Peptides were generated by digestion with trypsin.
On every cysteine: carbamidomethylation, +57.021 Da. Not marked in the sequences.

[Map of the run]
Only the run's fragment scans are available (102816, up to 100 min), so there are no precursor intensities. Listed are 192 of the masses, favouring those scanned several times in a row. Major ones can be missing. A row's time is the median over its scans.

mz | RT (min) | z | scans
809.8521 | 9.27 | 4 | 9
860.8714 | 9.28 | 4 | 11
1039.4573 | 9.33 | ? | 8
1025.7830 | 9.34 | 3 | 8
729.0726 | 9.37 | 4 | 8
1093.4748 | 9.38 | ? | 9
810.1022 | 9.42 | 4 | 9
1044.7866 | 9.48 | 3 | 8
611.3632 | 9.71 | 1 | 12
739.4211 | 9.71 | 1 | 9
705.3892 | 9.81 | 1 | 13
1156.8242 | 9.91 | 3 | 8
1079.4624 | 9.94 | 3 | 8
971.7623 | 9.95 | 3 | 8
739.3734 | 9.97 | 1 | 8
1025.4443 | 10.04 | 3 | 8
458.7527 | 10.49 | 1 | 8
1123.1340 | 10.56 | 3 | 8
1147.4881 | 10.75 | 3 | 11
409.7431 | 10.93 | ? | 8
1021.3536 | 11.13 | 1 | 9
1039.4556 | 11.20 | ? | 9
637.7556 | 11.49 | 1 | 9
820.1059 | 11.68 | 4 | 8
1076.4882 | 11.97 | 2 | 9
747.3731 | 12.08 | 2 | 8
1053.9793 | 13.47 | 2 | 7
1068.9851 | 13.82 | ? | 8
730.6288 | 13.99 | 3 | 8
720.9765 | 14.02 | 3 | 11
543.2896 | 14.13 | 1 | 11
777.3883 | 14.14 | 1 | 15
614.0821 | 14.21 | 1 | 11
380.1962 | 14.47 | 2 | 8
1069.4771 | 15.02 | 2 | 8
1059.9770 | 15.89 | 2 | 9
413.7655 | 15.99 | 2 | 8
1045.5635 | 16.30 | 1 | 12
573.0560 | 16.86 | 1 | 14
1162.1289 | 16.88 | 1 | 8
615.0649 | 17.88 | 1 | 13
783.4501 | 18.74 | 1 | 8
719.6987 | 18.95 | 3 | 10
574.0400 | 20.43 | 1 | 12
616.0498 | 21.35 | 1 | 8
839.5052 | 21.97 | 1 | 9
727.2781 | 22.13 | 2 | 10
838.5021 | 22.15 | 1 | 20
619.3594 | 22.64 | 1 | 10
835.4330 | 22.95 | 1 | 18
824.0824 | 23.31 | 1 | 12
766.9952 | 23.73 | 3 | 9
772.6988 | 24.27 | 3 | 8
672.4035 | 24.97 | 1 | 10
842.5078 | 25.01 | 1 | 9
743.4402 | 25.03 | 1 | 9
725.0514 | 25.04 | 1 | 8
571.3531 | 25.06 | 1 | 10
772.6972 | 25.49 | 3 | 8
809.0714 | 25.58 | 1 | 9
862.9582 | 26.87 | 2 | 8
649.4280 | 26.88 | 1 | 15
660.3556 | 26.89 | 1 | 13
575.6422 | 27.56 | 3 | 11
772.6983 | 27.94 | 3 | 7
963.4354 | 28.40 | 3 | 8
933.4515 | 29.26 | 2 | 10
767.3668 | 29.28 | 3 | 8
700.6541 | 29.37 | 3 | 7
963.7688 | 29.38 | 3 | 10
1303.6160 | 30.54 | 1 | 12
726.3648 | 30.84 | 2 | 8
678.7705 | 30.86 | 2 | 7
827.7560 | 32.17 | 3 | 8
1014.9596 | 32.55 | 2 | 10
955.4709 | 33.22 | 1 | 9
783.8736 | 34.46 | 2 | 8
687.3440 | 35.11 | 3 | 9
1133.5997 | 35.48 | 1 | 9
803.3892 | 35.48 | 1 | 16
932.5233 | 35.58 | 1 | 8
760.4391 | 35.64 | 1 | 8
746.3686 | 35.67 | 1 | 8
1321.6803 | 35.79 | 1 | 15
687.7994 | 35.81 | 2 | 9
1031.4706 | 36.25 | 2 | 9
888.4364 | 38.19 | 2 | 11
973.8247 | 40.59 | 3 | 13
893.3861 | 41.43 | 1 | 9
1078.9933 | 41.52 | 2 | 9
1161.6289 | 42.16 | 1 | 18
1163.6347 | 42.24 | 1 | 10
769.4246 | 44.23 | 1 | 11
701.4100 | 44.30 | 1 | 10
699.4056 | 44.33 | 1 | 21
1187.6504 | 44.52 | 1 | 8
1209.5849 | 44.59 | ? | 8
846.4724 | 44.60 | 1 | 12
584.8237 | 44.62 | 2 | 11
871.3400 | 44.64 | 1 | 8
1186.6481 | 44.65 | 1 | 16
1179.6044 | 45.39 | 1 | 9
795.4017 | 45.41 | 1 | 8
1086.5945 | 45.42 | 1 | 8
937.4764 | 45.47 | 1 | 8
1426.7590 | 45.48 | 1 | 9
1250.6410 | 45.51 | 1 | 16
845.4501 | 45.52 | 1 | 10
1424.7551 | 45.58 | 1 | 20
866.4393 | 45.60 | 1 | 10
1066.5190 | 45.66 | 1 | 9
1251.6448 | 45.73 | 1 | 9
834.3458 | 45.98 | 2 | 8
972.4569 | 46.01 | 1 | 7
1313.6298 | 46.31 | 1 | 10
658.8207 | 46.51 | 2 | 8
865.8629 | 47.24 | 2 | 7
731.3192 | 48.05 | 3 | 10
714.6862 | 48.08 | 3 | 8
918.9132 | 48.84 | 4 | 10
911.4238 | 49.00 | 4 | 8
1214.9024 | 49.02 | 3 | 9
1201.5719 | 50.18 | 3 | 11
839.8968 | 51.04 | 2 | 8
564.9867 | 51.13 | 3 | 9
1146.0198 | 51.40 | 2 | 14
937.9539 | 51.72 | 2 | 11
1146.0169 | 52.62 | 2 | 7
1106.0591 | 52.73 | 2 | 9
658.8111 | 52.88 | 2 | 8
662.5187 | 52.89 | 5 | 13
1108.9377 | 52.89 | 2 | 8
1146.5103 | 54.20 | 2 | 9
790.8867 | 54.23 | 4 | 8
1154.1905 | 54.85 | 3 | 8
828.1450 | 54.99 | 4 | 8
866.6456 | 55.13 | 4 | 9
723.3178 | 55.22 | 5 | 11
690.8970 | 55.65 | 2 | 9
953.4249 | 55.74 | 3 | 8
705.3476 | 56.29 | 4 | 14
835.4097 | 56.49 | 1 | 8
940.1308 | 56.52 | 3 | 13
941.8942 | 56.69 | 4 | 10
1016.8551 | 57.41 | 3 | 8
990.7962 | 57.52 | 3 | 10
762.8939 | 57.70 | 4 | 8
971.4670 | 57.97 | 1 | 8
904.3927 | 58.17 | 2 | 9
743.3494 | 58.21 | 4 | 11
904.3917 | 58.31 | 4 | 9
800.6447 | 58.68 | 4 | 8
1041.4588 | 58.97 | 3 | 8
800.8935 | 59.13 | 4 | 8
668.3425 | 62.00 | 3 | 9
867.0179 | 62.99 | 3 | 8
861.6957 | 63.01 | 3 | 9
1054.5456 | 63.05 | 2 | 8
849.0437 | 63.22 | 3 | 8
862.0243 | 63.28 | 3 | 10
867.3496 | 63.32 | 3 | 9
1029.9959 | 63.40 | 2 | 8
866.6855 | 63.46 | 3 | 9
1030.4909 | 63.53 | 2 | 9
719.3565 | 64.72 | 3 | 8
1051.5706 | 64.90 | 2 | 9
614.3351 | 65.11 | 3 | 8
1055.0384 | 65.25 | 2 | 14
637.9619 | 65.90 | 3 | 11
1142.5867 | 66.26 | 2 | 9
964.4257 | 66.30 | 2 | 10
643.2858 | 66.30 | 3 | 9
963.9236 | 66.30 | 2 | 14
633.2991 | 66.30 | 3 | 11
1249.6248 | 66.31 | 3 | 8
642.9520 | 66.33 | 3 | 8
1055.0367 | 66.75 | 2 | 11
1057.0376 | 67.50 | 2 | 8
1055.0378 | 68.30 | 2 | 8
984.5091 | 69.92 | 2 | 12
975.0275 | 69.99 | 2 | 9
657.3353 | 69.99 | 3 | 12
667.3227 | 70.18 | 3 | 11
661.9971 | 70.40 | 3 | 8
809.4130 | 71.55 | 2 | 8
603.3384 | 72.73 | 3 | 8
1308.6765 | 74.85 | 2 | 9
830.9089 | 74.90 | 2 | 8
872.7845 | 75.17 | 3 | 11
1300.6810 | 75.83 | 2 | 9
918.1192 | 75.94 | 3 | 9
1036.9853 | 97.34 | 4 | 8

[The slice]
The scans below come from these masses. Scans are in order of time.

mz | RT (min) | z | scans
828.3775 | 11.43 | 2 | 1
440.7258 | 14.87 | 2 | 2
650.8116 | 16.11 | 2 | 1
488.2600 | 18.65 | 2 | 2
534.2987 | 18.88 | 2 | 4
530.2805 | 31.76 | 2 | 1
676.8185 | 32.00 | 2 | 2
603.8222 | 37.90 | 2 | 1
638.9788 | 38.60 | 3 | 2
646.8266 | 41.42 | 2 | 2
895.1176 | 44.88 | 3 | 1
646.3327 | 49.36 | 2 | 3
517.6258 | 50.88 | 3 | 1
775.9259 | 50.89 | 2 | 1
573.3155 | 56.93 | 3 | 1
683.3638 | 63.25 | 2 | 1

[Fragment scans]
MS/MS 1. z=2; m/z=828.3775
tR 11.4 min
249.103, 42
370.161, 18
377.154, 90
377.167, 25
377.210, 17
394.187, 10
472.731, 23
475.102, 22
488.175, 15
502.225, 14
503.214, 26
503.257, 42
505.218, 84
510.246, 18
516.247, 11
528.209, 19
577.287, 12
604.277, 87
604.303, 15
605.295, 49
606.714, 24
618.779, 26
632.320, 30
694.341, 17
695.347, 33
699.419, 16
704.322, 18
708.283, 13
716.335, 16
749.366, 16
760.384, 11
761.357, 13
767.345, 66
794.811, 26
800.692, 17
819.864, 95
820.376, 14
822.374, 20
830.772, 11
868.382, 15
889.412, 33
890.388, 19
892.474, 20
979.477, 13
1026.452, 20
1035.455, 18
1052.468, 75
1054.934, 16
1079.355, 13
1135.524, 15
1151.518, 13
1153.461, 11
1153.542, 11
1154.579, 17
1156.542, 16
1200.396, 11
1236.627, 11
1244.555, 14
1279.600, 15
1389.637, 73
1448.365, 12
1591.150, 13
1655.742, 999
Peptide: (pyro)-QHQQVYEEQQEAR [99%]
Peaks accounted for:
503.257 y4
889.412 y7 +EEQ
1052.468 y8 +Y
1151.518 y9 +V
1279.600 y10 +Q
704.322 y11++ +Q
249.103 b2 +(pyro)-QH
377.154 b3 +Q
505.218 b4 +Q
604.277 b5 +V
767.345 b6 +Y
1035.455 y8-NH3
1389.637 y11-H2O
819.864 prec-NH3++
1655.742 prec

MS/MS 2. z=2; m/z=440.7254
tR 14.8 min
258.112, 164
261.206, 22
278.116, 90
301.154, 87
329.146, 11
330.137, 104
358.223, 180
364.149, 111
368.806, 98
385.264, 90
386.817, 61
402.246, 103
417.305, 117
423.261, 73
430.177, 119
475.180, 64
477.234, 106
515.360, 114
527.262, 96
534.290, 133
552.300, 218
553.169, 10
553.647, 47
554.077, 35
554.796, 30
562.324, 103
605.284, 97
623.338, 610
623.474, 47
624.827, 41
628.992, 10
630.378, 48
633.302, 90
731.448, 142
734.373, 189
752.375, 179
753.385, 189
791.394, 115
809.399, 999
Peptide: AGEAEYLK [99%]
Peaks accounted for:
423.261 y3 +YLK
552.300 y4 +E
623.338 y5 +A
752.375 y6 +E
809.399 y7 +G
258.112 b3 +AGE
329.146 b4 +A
534.290 y4-H2O
734.373 y6-H2O
791.394 y7-H2O
364.149 internal AEY
477.234 internal AEYL

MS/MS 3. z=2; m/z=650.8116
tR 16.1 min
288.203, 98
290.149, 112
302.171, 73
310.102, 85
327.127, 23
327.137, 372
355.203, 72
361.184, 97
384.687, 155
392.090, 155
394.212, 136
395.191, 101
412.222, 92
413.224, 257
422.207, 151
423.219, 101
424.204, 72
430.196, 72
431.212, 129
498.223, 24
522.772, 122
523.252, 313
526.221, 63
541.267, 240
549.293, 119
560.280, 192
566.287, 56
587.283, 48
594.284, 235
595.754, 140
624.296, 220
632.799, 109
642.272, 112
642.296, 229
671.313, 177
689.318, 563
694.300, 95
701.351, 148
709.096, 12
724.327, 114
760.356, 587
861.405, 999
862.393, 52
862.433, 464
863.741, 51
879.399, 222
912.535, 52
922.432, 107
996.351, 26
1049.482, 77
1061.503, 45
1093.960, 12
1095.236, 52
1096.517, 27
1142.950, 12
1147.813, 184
Peptide: (pyro)-QQSLTAEQAADR [99%]
Peaks accounted for:
290.149 y2 +DR
361.184 y3 +A
560.280 y5 +QA
689.318 y6 +E
760.356 y7 +A
861.405 y8 +T
431.212 y8++
1061.503 y10 +SL
327.127 b3 +(pyro)-QQS
541.267 b5 +LT
671.313 y6-H2O
310.102 b3-NH3
422.207 b4-H2O
523.252 b5-H2O
594.284 b6-H2O
724.327 b7-NH3
922.432 b9-H2O
642.296 prec-NH3++
302.171 internal SLT
430.196 internal TAEQ

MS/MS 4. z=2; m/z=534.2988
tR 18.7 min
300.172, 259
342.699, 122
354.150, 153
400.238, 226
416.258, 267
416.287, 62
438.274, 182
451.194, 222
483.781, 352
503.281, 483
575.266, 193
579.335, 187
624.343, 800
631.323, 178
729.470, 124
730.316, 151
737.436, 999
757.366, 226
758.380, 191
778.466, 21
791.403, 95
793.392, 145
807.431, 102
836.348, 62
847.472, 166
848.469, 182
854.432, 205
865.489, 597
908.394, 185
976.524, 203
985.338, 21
Peptide: TTQIWYKK [99%]
Peaks accounted for:
438.274 y3 +YKK
624.343 y4 +W
737.436 y5 +I
865.489 y6 +Q
483.781 y7++ +T
793.392 b6
848.469 y6-NH3
300.172 internal IW

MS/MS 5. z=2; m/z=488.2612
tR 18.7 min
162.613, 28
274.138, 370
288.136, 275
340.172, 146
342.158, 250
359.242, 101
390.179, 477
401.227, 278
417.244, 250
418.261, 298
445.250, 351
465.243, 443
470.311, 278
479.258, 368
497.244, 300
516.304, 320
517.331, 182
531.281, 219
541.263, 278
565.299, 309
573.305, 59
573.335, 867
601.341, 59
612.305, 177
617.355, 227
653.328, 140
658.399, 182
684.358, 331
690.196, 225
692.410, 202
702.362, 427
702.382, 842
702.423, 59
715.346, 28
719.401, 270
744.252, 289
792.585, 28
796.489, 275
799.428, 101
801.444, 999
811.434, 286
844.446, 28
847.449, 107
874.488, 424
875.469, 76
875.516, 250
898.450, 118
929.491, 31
Peptide: SSVEGVIER [98%]
Peaks accounted for:
417.244 y3 +IER
516.304 y4 +V
573.335 y5 +G
702.382 y6 +E
801.444 y7 +V
401.227 y7++
274.138 b3 +SSV
684.358 y6-H2O
541.263 b6-H2O
479.258 prec-H2O++

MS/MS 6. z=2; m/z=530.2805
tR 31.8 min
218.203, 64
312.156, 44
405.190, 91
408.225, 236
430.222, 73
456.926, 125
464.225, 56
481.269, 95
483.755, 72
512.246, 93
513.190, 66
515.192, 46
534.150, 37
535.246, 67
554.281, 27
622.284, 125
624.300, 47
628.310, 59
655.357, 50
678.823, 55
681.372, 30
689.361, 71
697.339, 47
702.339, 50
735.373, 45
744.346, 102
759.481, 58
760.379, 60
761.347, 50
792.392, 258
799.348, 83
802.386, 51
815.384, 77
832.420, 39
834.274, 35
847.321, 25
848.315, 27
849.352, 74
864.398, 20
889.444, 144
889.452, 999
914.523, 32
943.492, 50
Peptide: AVPGLSAMADK [99%]
Peaks accounted for:
464.225 y4
535.246 y5 +A
622.284 y6 +S
735.373 y7 +L
792.392 y8 +G
889.444 y9 +P

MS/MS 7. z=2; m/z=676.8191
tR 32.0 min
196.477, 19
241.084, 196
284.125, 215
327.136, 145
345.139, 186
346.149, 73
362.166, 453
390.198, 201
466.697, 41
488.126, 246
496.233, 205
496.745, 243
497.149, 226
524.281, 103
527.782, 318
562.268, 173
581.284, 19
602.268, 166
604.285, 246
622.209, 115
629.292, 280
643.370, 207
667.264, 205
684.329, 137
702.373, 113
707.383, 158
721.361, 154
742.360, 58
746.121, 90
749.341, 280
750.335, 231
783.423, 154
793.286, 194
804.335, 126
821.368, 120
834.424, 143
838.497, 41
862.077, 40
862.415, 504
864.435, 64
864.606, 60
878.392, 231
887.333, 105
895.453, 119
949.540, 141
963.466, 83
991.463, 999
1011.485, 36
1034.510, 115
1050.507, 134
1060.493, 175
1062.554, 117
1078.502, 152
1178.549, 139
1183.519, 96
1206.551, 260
Peptide: GICRDFLESQQ [99%]
Peaks accounted for:
362.166 y3 +SQQ
604.285 y5 +LE
602.268 b5
749.341 b6 +F
862.415 b7 +L
991.463 b8 +E
496.233 b8++
1078.502 b9 +S
1206.551 b10 +Q
345.139 y3-NH3
1060.493 b9-H2O
834.424 a7
963.466 a8
1178.549 a10
390.198 internal FLE

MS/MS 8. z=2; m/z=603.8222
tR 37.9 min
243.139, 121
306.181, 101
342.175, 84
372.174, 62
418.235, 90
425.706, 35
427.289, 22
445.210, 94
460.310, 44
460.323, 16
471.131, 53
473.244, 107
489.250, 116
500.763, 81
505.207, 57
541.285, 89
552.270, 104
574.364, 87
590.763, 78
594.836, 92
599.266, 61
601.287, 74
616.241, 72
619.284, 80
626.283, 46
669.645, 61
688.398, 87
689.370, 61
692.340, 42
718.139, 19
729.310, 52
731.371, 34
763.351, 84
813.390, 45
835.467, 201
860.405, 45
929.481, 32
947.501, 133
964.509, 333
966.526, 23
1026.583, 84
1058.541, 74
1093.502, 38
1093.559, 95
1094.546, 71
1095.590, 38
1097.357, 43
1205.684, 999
Peptide: LEEFNNLVTK [99%]
Peaks accounted for:
460.310 y4
574.364 y5 +N
688.398 y6 +N
835.467 y7 +F
418.235 y7++
964.509 y8 +E
1093.559 y9 +E
372.174 b3 +LEE
860.405 b7
947.501 y8-NH3
729.310 b6-H2O
342.175 internal NNL
505.207 internal EFNN

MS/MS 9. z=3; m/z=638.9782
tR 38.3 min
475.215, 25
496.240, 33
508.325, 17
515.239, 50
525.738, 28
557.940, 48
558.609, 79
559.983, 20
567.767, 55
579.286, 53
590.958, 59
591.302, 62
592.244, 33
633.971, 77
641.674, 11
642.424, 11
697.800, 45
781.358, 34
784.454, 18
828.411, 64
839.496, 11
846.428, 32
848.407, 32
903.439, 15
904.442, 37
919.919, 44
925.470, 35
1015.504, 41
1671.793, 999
Peptide: KDSFFLDLSCEKSNPK [60%]
Peaks accounted for:
475.215 y8++
557.940 y14+++
1671.793 b14

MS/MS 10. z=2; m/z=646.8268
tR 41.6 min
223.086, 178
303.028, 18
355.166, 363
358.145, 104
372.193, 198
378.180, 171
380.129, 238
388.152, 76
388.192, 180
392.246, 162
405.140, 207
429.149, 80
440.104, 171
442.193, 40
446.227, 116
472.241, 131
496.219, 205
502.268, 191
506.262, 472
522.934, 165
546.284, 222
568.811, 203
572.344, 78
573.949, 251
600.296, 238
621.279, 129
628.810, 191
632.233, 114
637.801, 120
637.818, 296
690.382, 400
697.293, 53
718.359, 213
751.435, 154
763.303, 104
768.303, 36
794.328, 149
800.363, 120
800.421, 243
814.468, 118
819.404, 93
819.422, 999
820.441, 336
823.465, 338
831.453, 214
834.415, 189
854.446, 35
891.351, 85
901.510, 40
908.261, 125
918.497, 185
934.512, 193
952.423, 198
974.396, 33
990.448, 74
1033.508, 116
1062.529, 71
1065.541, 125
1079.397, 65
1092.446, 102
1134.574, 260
Peptide: SATDVEALN(deam)MLK [95%]
Peaks accounted for:
506.262 y4
690.382 y6 +AL
819.422 y7 +E
918.497 y8 +V
1033.508 y9 +D
1134.574 y10 +T
637.818 prec-H2O++

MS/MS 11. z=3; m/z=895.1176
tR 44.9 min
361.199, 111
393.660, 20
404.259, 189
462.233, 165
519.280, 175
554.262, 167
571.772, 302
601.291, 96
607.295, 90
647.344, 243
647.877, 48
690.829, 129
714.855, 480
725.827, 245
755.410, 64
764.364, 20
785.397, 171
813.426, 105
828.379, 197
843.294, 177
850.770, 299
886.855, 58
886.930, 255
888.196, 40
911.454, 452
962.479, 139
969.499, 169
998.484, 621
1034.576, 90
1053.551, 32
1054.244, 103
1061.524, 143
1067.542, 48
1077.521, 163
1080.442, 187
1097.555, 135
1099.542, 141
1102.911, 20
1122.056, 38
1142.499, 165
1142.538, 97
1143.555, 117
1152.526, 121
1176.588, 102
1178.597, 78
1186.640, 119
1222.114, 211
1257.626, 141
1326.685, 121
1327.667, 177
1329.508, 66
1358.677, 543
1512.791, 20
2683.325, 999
Peptide: TAAAQEGRELDLAPYVSTYGADRTK [90%]
Peaks accounted for:
404.259 y3 +RTK
519.280 y4 +D
647.344 y6 +GA
911.454 y8 +TY
998.484 y9 +S
1097.555 y10 +V
714.855 y13++ +APY
1142.538 b11
571.772 b11++
2683.325 prec

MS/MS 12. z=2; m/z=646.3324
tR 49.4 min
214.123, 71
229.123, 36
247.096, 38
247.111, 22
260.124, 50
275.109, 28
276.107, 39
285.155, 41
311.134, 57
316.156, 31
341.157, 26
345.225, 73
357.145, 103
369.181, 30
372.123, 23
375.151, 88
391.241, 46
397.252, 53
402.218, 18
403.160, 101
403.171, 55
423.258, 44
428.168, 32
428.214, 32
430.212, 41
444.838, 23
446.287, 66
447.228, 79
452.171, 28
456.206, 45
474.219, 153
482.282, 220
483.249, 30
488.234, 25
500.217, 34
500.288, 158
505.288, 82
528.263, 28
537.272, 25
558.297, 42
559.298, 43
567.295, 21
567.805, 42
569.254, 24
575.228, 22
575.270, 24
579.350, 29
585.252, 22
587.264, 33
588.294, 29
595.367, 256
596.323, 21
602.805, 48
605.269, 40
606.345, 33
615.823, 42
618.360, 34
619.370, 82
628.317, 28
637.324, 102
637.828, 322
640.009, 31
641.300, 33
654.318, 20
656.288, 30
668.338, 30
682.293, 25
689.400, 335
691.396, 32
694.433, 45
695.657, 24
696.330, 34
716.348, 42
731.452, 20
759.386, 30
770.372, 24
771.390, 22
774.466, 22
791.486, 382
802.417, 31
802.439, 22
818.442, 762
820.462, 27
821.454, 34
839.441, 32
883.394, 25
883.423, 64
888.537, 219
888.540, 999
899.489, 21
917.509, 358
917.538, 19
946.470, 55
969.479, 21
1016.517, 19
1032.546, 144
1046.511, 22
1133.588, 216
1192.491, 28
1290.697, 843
Against scan 10, this peptide measures about 0.99 Da lighter. Shifted by that mass: scan 10's y6 to 689.400, y7 to 818.442, y8 to 917.509, y10 to 1133.588.
Peptide: SATDVEALNMLK [99%]
Peaks accounted for:
391.241 y3 +MLK
505.288 y4 +N
618.360 y5 +L
689.400 y6 +A
818.442 y7 +E
917.509 y8 +V
1032.546 y9 +D
1133.588 y10 +T
567.295 y10++
602.805 y11++ +A
260.124 b3 +SAT
375.151 b4 +D
474.219 b5 +V
899.489 y8-H2O
558.297 y10-H2O++
357.145 b4-H2O
456.206 b5-H2O
585.252 b6-H2O
656.288 b7-H2O
883.423 b9-H2O
637.324 prec-H2O++
637.828 prec-NH3++
428.214 internal EALN
430.212 internal ALNM

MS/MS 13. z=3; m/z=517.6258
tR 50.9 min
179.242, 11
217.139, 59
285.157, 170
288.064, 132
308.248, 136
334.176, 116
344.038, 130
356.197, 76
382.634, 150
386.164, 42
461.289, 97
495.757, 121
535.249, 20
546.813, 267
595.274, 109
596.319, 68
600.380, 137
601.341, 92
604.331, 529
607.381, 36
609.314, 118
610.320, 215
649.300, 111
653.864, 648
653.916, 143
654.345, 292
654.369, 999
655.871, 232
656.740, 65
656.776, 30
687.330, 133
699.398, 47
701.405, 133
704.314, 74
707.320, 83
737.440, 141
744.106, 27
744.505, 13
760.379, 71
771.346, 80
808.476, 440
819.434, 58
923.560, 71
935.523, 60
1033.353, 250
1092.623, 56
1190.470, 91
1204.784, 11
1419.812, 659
Peptide: MLVDGNLAHNVLVR [99%]
Peaks accounted for:
600.380 y5
737.440 y6 +H
808.476 y7 +A
461.289 y8++ +L
1092.623 y10 +GN
546.813 y10++
604.331 y11++ +D
653.864 y12++ +V
1419.812 y13 +L
701.405 y13-H2O++
217.139 a2
285.157 internal GNL
386.164 internal VDGN
654.369 y12++ iso1

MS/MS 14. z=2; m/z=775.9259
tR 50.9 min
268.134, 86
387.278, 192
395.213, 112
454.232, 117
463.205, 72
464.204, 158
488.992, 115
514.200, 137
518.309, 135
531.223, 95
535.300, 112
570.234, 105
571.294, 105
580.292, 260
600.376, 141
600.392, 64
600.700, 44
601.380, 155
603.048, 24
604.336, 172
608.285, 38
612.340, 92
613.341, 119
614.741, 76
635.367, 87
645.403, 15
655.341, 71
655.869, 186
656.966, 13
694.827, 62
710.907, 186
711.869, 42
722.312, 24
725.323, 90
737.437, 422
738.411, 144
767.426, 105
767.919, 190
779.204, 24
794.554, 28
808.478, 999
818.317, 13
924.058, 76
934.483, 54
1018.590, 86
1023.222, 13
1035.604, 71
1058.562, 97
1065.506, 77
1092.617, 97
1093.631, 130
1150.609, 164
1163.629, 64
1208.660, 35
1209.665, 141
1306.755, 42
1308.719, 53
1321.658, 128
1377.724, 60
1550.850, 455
The same neutral mass as scan 13, at another charge and at about the same time. Shared peaks include that scan's y5, y6, y7, y10 and y11++.
Peptide: MLVDGNLAHNVLVR [99%]
Peaks accounted for:
387.278 y3 +LVR
600.376 y5 +NV
737.437 y6 +H
808.478 y7 +A
1035.604 y9 +NL
518.309 y9++
1092.617 y10 +G
604.336 y11++ +D
1065.506 b10
1018.590 y9-NH3
767.426 prec-NH3++
1550.850 prec

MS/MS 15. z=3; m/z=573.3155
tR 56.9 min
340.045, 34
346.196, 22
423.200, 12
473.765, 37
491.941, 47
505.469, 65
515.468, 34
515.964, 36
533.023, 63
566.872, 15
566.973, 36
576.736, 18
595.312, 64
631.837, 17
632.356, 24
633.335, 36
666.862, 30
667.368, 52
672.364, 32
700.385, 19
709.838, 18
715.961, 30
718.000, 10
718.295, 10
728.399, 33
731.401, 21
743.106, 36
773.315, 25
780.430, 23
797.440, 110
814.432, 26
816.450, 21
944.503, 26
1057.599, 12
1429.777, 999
Peptide: SSLPAGFLFPYRHPK as its M+1 isotope [90%]
Peaks accounted for:
700.385 y5
797.440 y6 +P
944.503 y7 +F
1057.599 y8 +L
666.862 y11++ +AGF
1429.777 y12 +P
780.430 y6-NH3
566.973 prec-H2O+++
633.335 internal PAGFLF
667.368 y11++ iso1

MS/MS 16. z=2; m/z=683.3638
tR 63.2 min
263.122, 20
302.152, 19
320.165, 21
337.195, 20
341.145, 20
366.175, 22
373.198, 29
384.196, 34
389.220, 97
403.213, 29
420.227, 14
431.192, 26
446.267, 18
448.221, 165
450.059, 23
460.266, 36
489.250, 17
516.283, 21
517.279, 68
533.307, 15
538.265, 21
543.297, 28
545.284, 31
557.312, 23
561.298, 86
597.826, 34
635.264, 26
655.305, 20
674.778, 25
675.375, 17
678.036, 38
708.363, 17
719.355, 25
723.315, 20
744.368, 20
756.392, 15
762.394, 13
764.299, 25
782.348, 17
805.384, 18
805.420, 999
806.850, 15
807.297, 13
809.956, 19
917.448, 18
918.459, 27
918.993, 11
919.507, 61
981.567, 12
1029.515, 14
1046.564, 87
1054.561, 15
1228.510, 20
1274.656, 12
Peptide: TAFQIPFDATVR [99%]
Peaks accounted for:
446.267 y4
708.363 y6 +FD
403.213 y7++ +P
1046.564 y9 +QI
320.165 b3 +TAF
448.221 b4 +Q
561.298 b5 +I
805.420 b7 +PF
302.152 b3-H2O
431.192 b4-NH3
543.297 b5-H2O
533.307 a5
389.220 internal FQI

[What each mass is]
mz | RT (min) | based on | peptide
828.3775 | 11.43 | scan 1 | (pyro)-QHQQVYEEQQEAR
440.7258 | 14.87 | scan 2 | AGEAEYLK
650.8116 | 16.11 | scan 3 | (pyro)-QQSLTAEQAADR
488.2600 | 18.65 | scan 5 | SSVEGVIER
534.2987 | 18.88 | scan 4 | TTQIWYKK
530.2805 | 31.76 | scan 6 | AVPGLSAMADK
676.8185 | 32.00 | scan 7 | GICRDFLESQQ
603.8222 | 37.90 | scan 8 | LEEFNNLVTK
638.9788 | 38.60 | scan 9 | KDSFFLDLSCEKSNPK (uncertain)
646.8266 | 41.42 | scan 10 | SATDVEALN(deam)MLK
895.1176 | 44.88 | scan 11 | TAAAQEGRELDLAPYVSTYGADRTK
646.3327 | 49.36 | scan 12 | SATDVEALNMLK
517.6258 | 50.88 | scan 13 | MLVDGNLAHNVLVR
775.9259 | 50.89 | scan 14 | MLVDGNLAHNVLVR
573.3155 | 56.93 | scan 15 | SSLPAGFLFPYRHPK as its M+1 isotope
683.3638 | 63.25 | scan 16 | TAFQIPFDATVR